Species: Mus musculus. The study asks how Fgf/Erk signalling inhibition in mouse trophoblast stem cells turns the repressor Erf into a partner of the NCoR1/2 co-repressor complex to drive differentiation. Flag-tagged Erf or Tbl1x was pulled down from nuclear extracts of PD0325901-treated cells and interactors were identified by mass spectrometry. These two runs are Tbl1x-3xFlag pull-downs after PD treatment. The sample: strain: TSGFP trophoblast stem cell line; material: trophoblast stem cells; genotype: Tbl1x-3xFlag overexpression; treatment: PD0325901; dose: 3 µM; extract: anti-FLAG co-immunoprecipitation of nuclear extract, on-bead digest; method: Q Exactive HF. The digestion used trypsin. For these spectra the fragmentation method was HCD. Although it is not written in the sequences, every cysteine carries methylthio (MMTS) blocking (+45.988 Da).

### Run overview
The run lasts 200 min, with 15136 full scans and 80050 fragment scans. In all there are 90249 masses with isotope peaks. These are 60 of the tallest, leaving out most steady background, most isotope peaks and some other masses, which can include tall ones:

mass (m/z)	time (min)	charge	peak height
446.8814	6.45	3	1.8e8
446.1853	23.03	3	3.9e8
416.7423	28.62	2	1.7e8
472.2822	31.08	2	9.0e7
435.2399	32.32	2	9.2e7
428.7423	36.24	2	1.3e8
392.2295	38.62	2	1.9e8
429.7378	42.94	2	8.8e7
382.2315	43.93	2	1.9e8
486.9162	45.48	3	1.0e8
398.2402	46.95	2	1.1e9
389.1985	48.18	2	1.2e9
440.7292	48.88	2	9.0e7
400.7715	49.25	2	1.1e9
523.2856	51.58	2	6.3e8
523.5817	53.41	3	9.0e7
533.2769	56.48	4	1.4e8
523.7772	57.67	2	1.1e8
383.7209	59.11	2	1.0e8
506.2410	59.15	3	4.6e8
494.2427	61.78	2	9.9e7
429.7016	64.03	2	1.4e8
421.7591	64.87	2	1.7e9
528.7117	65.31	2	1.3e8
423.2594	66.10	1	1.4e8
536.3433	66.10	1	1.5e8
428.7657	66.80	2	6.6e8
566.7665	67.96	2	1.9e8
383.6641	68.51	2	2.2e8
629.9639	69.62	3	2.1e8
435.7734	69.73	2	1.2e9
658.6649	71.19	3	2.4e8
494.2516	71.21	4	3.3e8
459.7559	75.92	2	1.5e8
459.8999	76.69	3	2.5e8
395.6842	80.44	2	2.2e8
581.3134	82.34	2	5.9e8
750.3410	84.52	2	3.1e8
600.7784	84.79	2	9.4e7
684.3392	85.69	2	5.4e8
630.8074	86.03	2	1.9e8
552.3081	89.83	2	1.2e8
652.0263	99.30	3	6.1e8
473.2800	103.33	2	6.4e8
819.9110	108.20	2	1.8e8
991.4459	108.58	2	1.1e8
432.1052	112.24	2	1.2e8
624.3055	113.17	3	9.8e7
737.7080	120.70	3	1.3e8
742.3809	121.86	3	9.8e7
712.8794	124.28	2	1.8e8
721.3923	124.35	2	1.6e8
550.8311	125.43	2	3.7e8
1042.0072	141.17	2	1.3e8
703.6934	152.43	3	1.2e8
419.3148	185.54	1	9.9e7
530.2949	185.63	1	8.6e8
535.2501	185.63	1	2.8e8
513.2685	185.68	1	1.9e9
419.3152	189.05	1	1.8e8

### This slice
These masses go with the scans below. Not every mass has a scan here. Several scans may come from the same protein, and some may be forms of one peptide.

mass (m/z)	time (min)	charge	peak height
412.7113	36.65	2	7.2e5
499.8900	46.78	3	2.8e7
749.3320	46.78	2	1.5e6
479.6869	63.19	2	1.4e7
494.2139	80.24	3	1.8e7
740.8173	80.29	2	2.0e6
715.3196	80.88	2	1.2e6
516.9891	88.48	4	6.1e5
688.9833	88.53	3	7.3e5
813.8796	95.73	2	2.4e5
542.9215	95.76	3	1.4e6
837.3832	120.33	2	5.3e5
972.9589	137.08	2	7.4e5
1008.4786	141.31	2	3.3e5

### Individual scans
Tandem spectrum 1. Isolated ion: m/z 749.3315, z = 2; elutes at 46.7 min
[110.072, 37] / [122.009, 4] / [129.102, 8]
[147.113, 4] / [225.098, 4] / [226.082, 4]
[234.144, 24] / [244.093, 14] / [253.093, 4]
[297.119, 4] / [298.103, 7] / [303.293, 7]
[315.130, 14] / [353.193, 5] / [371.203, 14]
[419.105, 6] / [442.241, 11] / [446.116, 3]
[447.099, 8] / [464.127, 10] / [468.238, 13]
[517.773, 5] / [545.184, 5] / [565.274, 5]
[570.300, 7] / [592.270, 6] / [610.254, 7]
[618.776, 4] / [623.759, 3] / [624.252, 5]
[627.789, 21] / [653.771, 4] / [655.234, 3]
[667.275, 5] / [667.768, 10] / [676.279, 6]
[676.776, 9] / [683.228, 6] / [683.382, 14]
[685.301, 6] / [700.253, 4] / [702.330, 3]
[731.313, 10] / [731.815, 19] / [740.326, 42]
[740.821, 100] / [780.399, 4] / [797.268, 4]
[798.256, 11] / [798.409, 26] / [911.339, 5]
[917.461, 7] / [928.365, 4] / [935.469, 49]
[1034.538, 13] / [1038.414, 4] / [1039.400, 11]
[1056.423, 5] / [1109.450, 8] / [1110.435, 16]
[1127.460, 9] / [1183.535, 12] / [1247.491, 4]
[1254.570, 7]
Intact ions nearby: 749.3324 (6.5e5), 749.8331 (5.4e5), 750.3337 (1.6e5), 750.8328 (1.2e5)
Ranking:
- QDACVHDLQAHSK, 99%
Fragment ions:
mz,ion
740.821,p-17^2
935.469,y8
740.326,p-18^2
110.072,immonium H
798.409,y7
234.144,y2
627.789,y11^2
1110.435,b10-17
244.093,b2
315.130,b3
683.382,y6
371.203,y3
468.238,y8^2
1034.538,y9
1183.535,y10
798.256,b7-17
1039.400,b9-17
442.241,y4
464.127,b4
667.768,b12-17^2
1127.460,b10
676.776,b12^2+i
447.099,b4-17
129.102,y1-18
1109.450,b10-18
1254.570,y11
298.103,b3-17
917.461,y8-18
570.300,y5
683.228,b6-17
592.270,y10^2
676.279,b12^2
685.301,y12^2
1056.423,b9
667.275,b12-18^2
353.193,y3-18
624.252,b11-17^2
911.339,b8-17
545.184,b5-18
517.773,y9^2
797.268,b7-18
700.253,b6
225.098,int. HS
226.082,b2-18
1247.491,b11-17
780.399,y7-18
297.119,b3-18
1038.414,b9-18
147.113,y1
253.093,int. HD
928.365,b8
623.759,b11-18^2
446.116,b4-18

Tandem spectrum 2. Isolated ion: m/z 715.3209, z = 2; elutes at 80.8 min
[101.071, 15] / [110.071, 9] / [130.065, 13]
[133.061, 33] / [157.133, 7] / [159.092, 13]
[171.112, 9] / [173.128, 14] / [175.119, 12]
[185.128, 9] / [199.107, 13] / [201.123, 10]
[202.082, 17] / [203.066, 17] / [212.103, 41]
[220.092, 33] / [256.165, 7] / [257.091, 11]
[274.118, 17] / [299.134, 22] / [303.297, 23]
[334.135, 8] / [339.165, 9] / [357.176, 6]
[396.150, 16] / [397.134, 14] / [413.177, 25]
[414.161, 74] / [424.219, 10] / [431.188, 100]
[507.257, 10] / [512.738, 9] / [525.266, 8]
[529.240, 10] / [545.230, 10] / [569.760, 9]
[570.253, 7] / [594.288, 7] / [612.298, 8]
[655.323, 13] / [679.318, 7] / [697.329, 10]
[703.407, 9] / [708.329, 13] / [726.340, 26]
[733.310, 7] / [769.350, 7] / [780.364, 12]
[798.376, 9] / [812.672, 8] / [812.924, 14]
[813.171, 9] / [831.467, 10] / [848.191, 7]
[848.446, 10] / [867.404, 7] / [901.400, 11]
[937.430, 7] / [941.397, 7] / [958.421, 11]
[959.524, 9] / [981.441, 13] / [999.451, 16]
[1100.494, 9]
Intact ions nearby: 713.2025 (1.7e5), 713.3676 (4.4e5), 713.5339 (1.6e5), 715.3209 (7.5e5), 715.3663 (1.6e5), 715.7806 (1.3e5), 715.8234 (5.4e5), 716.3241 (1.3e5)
Ranking:
- WSPTGPATSNPNSN, 99%
Fragment ions:
mz,ion
431.188,y4
414.161,y4-17
212.103,int. NP
133.061,y1
220.092,y2
413.177,y4-18
299.134,int. SNP
274.118,b2
203.066,y2-17
202.082,y2-18
999.451,b10
159.092,immonium W
981.441,b10-18
199.107,int. PT
780.364,b8-18
958.421,y10
901.400,y9
697.329,b7
545.230,y5
424.219,int. PTGPA
529.240,b5
171.112,int. PT-28
798.376,b8
525.266,int. PTGPAT
334.135,y3
733.310,y7
867.404,b9-18
941.397,y10-17
679.318,b7-18
357.176,int. PATS

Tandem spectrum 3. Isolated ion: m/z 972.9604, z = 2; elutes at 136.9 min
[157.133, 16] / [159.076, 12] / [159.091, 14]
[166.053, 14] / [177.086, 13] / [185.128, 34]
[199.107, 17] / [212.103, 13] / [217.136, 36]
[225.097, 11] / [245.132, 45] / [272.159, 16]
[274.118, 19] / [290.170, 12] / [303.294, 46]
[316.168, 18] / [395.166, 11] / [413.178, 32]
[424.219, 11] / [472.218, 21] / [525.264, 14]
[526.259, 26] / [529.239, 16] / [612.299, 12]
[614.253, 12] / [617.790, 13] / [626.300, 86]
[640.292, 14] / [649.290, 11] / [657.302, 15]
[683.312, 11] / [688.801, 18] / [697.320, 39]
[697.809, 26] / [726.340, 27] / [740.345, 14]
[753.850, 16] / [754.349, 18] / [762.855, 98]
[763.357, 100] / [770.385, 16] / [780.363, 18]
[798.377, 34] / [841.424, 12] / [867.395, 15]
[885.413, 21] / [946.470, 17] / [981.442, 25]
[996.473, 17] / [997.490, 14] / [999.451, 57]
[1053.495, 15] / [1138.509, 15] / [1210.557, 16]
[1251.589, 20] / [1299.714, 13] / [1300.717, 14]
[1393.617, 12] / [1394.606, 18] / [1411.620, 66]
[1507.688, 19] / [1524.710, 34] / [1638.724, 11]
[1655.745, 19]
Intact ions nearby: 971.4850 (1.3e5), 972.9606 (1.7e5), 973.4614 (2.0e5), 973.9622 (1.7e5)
Against scan 2, this peptide measures about 515.28 Da heavier. The peaks in common include that scan's b2, b5, b8 and b10. Shifted by that mass: scan 2's y4 to 946.470 (y9 here).
Ranking:
- WSPTGPATSNPNSNIMLAS, 99%
Fragment ions:
mz,ion
1411.620,b14
999.451,b10
245.132,int. IM
217.136,int. IM-28
185.128,int. LA
1524.710,b15
798.377,b8
413.178,int. SNPN
526.259,int. PNSNI
981.442,b10-18
472.218,b4
885.413,b9
274.118,b2
1507.688,b15-17
1655.745,b16
780.363,b8-18
316.168,int. MLA
1394.606,b14-17
946.470,y9
199.107,int. PT
157.133,int. LA-28
1210.557,b12
529.239,b5
770.385,a8
272.159,y3-18
867.395,b9-18
657.302,int. PNSNIM
159.091,immonium W
525.264,int. PTGPAT
212.103,int. NP
177.086,y2
159.076,y2-18
290.170,y3
1393.617,b14-18
424.219,int. PTGPA
1638.724,b16-17

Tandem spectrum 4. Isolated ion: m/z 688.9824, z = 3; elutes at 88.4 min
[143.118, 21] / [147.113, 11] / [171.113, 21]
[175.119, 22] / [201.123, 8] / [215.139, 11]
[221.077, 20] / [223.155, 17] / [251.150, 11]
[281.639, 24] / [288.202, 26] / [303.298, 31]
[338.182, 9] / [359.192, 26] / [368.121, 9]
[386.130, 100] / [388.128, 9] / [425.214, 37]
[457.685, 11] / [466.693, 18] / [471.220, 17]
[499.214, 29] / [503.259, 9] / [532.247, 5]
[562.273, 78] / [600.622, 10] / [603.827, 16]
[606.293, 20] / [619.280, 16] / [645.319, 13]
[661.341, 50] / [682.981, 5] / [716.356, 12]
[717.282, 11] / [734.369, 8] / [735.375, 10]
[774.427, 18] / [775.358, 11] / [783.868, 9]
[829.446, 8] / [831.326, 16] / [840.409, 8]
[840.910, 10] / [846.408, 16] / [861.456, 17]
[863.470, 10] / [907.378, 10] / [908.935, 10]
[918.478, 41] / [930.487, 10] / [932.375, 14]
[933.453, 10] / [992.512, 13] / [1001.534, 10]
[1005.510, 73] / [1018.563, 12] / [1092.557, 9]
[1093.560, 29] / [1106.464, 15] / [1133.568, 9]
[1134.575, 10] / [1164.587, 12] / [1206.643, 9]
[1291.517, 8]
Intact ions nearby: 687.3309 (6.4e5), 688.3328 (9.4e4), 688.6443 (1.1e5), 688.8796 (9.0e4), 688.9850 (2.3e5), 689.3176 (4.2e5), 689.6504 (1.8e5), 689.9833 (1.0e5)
Ranking:
- CVHIW(+31.99)NTQSGSLVHSYR, 90%
Fragment ions:
mz,ion
386.130,b3
562.273,y4
1005.510,y9
661.341,y5
918.478,y8
425.214,y3
499.214,b4
281.639,y4^2
175.119,y1
221.077,a2
606.293,y15^3
466.693,b7^2
774.427,y6
223.155,int. HI-28
471.220,a4
861.456,y7
831.326,b6
932.375,b7
457.685,b7-18^2
251.150,int. HI
775.358,y13-17^2
717.282,b5
1134.575,y10+i
840.910,y14^2+i
908.935,y15^2
368.121,b3-18
503.259,y9^2
783.868,y13^2
338.182,y2
1133.568,y10
840.409,y14^2
201.123,int. SL
1291.517,b11
682.981,p-18^3

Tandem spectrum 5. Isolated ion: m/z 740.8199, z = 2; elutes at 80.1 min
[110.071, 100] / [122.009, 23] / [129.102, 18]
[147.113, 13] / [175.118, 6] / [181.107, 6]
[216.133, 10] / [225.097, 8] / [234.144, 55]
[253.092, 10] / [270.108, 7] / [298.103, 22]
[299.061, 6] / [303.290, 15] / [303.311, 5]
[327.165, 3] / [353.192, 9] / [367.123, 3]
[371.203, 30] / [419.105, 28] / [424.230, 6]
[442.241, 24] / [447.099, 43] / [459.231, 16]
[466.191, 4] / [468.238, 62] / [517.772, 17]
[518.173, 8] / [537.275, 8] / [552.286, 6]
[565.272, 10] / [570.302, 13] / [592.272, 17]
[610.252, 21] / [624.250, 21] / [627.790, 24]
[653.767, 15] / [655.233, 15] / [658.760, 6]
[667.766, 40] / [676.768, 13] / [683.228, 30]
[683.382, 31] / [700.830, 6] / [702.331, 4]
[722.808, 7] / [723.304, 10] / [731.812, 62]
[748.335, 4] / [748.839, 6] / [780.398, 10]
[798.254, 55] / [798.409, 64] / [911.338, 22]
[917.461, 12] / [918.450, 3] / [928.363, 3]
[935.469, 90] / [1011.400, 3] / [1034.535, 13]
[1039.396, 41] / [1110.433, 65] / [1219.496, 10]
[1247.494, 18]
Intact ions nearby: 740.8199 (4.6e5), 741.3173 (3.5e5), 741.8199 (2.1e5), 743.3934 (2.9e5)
Against scan 1, this peptide measures about 17.02 Da lighter. The peaks in common include scan 1's y6, y7, y8, y8^2, y9, y9^2, y10^2 and y11^2. Moved by the same mass: that scan's b3 to 298.103, b4 to 447.099, b6 to 683.228, b8 to 911.338, b9 to 1039.396.
Ranking:
- (-17.03)-QDACVHDLQAHSK, 99%
Fragment ions:
mz,ion
110.071,immonium H
935.469,y8
1110.433,b10
798.409,y7
468.238,y8^2
731.812,p-18^2
234.144,y2
798.254,b7
447.099,b4
1039.396,b9
667.766,b12^2
683.382,y6
683.228,b6
371.203,y3
419.105,a4
442.241,y4
627.790,y11^2
911.338,b8
298.103,b3
624.250,b11^2
129.102,y1-18
1247.494,b11
517.772,y9^2
592.272,y10^2
459.231,y8-18^2
655.233,a6
570.302,y5
147.113,y1
1034.535,y9
917.461,y8-18
1219.496,a11
216.133,y2-18
780.398,y7-18
253.092,int. HD
353.192,y3-18
225.097,int. HS
270.108,a3
658.760,b12-18^2
424.230,y4-18
552.286,y5-18
1011.400,a9
918.450,y8-17

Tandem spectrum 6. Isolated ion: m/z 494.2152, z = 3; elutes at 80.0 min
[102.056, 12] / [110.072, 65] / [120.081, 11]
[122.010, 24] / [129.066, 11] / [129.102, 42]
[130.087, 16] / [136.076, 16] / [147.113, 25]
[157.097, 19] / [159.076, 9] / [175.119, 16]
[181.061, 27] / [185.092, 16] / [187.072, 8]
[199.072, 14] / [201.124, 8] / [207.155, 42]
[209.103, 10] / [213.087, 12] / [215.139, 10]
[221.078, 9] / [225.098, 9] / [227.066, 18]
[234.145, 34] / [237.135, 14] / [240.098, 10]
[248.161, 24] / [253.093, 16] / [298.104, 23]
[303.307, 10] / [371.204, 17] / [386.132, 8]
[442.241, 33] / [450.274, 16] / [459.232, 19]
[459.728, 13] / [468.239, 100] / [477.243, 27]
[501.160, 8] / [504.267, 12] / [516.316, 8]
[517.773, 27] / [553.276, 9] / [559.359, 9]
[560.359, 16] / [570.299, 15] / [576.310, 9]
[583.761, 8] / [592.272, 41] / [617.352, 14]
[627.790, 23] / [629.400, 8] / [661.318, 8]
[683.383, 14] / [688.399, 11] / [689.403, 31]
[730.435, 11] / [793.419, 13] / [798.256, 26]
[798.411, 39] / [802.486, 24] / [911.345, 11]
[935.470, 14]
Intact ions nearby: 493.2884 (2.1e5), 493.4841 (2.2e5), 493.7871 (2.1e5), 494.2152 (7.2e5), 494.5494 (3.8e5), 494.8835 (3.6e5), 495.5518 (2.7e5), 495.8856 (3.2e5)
Same neutral mass as scan 5, in a different charge state and at about the same time. Shared peaks include scan 5's y5, y6, y7, y8, y8^2, y9^2, y10^2 and y11^2.
Ranking:
- (-17.03)-QDACVHDLQAHSK, 99%
Fragment ions:
mz,ion
468.239,y8^2
110.072,immonium H
129.102,y1-18
592.272,y10^2
798.411,y7
234.145,y2
442.241,y4
517.773,y9^2
798.256,b7
147.113,y1
627.790,y11^2
298.104,b3
459.232,y8-18^2
227.066,b2
371.204,y3
130.087,y1-17
253.093,int. HD
570.299,y5
683.383,y6
935.470,y8
199.072,a2
237.135,int. VH
459.728,y8-17^2
911.345,b8
209.103,int. AH
225.098,int. HS
159.076,int. DA-28
553.276,y5-17
386.132,int. CVH
583.761,y10-17^2
187.072,int. DA
501.160,int. CVHD

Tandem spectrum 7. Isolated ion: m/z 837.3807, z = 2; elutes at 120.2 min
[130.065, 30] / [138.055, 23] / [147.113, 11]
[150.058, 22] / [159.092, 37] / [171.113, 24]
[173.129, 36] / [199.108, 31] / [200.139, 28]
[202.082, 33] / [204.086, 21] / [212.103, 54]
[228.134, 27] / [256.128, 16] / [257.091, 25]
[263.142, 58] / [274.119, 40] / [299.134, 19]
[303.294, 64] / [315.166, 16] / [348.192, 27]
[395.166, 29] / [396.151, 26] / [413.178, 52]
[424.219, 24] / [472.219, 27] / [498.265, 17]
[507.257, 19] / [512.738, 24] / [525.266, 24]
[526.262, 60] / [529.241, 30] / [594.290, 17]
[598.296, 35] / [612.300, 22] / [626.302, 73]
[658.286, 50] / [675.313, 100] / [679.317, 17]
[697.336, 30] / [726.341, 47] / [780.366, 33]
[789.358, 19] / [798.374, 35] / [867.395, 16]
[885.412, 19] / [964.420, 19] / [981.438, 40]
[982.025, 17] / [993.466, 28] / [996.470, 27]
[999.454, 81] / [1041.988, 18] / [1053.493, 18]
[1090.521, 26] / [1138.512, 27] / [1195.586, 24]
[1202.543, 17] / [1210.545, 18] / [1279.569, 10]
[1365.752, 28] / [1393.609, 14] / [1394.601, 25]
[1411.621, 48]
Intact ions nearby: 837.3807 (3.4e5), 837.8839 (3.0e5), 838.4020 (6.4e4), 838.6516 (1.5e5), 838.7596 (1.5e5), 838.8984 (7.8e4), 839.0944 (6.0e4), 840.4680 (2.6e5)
Against scan 2, the neutral mass is about 244.12 Da heavier. Shared peaks include scan 2's b2, b5, b7, b8 and b10. Moved by the same mass: scan 2's y4 to 675.313 (y6 here), y5 to 789.358 (y7 here), y10 to 1202.543 (y12 here).
Ranking:
- WSPTGPATSNPNSNIM, 95%
Fragment ions:
mz,ion
675.313,y6
999.454,b10
626.302,b6
526.262,int. PNSNI
263.142,y2
212.103,int. NP
413.178,int. SNPN
658.286,y6-17
1411.621,b14
274.119,b2
981.438,b10-18
159.092,immonium W
598.296,a6
798.374,b8
202.082,int. SN
780.366,b8-18
199.108,int. PT
697.336,b7
529.241,b5
200.139,int. NI-28
472.219,b4
228.134,int. NI
1394.601,b14-17
171.113,int. PT-28
424.219,int. PTGPA
525.266,int. PTGPAT
150.058,y1
299.134,int. SNP
789.358,y7
885.412,b9
1210.545,b12
679.317,b7-18
1202.543,y12
315.166,int. SNI
867.395,b9-18
256.128,int. PTG
1393.609,b14-18
1279.569,b13-18

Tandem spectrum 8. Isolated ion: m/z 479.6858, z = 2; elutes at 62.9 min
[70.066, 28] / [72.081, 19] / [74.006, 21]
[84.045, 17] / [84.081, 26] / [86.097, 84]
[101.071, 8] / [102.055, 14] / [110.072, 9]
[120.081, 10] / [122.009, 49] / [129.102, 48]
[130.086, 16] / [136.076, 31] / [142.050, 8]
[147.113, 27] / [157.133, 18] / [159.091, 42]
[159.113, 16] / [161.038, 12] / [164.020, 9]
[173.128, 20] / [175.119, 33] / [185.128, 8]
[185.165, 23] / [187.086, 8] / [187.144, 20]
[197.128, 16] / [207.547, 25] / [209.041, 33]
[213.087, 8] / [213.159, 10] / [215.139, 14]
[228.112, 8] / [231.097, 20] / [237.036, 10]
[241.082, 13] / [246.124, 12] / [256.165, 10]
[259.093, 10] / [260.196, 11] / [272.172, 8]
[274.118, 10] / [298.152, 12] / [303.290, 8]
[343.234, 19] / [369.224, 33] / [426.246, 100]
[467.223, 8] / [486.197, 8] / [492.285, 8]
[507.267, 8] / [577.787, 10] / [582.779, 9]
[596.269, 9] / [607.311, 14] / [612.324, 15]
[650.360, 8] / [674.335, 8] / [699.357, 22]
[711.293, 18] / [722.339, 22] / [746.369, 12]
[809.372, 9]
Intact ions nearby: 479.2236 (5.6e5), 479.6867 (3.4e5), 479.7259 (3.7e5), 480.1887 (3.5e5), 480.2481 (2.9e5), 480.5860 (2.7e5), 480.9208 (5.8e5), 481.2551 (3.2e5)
Ranking:
- CSDDMTLK, 95%
Fragment ions:
mz,ion
86.097,immonium L/I
122.009,a1
129.102,y1-18
209.041,a2
147.113,y1
84.081,immonium K-17
722.339,y6
343.234,y3-18
130.086,y1-17
607.311,y5
260.196,y2
237.036,b2
809.372,y7
492.285,y4

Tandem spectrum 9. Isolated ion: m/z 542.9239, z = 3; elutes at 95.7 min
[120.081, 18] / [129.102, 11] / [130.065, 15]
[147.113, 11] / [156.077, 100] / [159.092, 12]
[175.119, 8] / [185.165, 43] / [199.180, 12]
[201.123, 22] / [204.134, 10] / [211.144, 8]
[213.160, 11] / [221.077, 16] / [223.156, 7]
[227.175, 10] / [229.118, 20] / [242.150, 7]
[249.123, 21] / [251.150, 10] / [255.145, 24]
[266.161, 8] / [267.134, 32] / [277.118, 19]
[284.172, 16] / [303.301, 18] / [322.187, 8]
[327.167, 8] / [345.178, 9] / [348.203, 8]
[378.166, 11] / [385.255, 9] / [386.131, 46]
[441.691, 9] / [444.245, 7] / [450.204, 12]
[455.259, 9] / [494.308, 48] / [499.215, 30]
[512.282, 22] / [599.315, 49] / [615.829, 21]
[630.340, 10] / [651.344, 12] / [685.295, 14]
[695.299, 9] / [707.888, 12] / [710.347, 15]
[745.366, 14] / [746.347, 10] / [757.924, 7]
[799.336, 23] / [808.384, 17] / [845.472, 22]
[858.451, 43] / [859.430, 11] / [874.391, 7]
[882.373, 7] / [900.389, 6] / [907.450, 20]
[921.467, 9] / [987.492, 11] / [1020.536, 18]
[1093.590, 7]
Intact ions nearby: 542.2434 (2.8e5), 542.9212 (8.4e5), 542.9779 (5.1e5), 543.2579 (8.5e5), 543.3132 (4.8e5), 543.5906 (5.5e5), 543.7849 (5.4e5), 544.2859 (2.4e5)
Ranking:
- CVHIWNTQSGSLVH, 99%
Fragment ions:
mz,ion
156.077,y1
599.315,y6
386.131,b3
499.215,b4
255.145,y2
799.336,b6
512.282,y5
221.077,a2
710.347,y7-17
685.295,b5
159.092,immonium W
345.178,int. SGSL
441.691,b7-18^2
455.259,y4
882.373,b7-18
900.389,b7

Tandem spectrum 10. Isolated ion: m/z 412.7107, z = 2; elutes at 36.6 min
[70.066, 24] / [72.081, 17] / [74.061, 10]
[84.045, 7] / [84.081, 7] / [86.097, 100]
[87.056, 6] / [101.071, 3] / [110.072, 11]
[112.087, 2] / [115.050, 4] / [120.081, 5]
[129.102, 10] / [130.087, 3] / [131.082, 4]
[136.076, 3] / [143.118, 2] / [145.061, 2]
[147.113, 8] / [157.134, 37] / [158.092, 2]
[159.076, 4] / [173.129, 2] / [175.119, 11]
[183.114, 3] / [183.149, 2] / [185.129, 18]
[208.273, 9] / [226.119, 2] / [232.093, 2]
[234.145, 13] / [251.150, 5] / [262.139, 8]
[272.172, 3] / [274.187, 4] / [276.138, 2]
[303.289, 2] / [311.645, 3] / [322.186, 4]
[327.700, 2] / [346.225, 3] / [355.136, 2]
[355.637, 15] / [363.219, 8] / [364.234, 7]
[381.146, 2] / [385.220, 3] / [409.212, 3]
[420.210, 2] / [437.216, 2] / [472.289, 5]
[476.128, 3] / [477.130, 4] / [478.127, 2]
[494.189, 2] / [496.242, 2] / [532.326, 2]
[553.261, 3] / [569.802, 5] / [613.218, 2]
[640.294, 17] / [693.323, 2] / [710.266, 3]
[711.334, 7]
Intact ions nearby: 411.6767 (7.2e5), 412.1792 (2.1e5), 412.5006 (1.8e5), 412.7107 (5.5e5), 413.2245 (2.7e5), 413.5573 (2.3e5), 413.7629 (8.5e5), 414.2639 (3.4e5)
Ranking:
- LASGSFDK, 99%
Fragment ions:
mz,ion
86.097,immonium L/I
157.134,a2
185.129,b2
640.294,y6
129.102,y1-18
147.113,y1
262.139,y2
84.081,immonium K-17
711.334,y7
120.081,immonium F
159.076,int. AS
131.082,int. AS-28
553.261,y5
409.212,y3
130.087,y1-17
311.645,y6-18^2
496.242,y4
693.323,y7-18
232.093,int. SGS
145.061,int. SG

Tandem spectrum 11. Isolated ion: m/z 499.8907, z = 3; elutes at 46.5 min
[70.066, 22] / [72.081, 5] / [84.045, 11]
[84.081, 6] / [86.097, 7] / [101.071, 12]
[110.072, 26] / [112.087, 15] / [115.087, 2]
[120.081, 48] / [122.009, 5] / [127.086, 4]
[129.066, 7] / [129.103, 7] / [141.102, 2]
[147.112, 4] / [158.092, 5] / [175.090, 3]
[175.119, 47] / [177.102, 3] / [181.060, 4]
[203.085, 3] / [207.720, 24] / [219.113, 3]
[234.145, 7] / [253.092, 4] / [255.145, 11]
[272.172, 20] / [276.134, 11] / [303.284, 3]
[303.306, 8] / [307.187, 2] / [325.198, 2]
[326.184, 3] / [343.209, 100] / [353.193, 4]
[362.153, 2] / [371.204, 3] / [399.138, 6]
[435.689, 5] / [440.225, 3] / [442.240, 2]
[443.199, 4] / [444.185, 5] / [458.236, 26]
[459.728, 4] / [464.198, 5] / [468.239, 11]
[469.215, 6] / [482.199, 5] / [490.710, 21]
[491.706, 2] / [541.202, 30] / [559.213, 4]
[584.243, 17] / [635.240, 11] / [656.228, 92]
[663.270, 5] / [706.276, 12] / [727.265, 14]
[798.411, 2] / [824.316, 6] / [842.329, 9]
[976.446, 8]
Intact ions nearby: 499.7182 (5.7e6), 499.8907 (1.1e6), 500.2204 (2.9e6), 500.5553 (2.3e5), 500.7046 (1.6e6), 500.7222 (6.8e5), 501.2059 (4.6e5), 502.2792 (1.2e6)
Same neutral mass as scan 1, in a different charge state and at about the same time. Recurring here: that scan's y1, y2, y3, y4, y7 and y8^2.
Ranking:
- QDACVHDLQAHSK, 90%
Fragment ions:
mz,ion
110.072,immonium H
101.071,a1
468.239,y8^2
84.045,immonium Q-17
234.145,y2
129.103,y1-18
86.097,immonium L/I
84.081,immonium K-17
399.138,b7-18^2
72.081,immonium V
353.193,y3-18
147.112,y1
459.728,y8-17^2
177.102,y3-18^2
371.204,y3
798.411,y7
442.240,y4

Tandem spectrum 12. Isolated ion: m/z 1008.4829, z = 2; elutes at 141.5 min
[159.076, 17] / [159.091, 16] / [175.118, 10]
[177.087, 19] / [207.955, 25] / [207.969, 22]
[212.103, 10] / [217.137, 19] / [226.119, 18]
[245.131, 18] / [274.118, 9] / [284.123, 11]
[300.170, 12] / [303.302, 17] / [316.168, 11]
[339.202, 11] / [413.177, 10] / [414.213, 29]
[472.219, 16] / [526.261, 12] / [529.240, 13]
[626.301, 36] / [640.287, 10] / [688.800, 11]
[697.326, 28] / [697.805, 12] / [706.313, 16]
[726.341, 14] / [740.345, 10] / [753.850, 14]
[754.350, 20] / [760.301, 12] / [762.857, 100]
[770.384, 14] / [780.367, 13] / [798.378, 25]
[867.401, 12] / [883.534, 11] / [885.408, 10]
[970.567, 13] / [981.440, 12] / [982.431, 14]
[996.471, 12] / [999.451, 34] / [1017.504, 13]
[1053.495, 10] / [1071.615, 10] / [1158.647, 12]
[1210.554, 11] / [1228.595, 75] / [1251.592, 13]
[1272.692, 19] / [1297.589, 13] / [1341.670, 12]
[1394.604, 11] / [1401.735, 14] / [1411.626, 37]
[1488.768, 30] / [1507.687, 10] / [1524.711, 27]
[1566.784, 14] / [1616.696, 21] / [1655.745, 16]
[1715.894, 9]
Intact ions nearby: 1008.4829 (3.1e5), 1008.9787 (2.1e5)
Compared with scan 3, the neutral mass is about 71.04 Da heavier. Recurring here: scan 3's b5, b8, b9, b10, b12, b14, b15 and b16. Shifted by that mass: scan 3's y9 to 1017.504 (y10 here).
Ranking:
- WSPTGPATSNPNSNIMLASA, 99%
Fragment ions:
mz,ion
1411.626,b14
626.301,b6
999.451,b10
697.326,b7
1524.711,b15
798.378,b8
177.087,y2
226.119,int. GPA
159.076,y2-18
1655.745,b16
472.219,b4
159.091,immonium W
982.431,b10-17
770.384,a8
529.240,b5
780.367,b8-18
1017.504,y10
1297.589,b13
867.401,b9-18
526.261,int. PNSNI
981.440,b10-18
1394.604,b14-17
316.168,int. MLA
1210.554,b12
885.408,b9
413.177,int. SNPN
1507.687,b15-17
274.118,b2

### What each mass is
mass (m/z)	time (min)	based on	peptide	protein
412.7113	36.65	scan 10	LASGSFDK	Tbl1x (or a close relative)
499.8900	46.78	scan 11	QDACVHDLQAHSK	Tbl1x
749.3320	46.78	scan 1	QDACVHDLQAHSK	Tbl1x
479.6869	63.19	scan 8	CSDDMTLK	Tbl1x (or a close relative)
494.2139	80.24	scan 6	(-17.03)-QDACVHDLQAHSK	Tbl1x
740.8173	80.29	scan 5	(-17.03)-QDACVHDLQAHSK	Tbl1x
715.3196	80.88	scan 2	WSPTGPATSNPNSN	Tbl1x
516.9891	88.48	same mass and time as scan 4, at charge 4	CVHIW(+31.99)NTQSGSLVHSYR	Tbl1x
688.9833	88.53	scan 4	CVHIW(+31.99)NTQSGSLVHSYR	Tbl1x
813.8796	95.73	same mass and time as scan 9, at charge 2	CVHIWNTQSGSLVH	Tbl1x
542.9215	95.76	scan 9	CVHIWNTQSGSLVH	Tbl1x
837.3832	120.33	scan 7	WSPTGPATSNPNSNIM	Tbl1x
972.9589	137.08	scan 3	WSPTGPATSNPNSNIMLAS	Tbl1x
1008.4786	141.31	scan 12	WSPTGPATSNPNSNIMLASA	Tbl1x

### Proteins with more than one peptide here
- Scans 1, 2, 3, 4, 5, 6, 7, 8, 9, 10, 11 and 12: 9 peptides of F-box-like/WD repeat-containing protein TBL1X (Tbl1x, Q9QXE7). These scans cover residues 380-387, 393-405, 412-431 and 470-494 of its 527 residues. 2 of the peptides could also come from a close relative.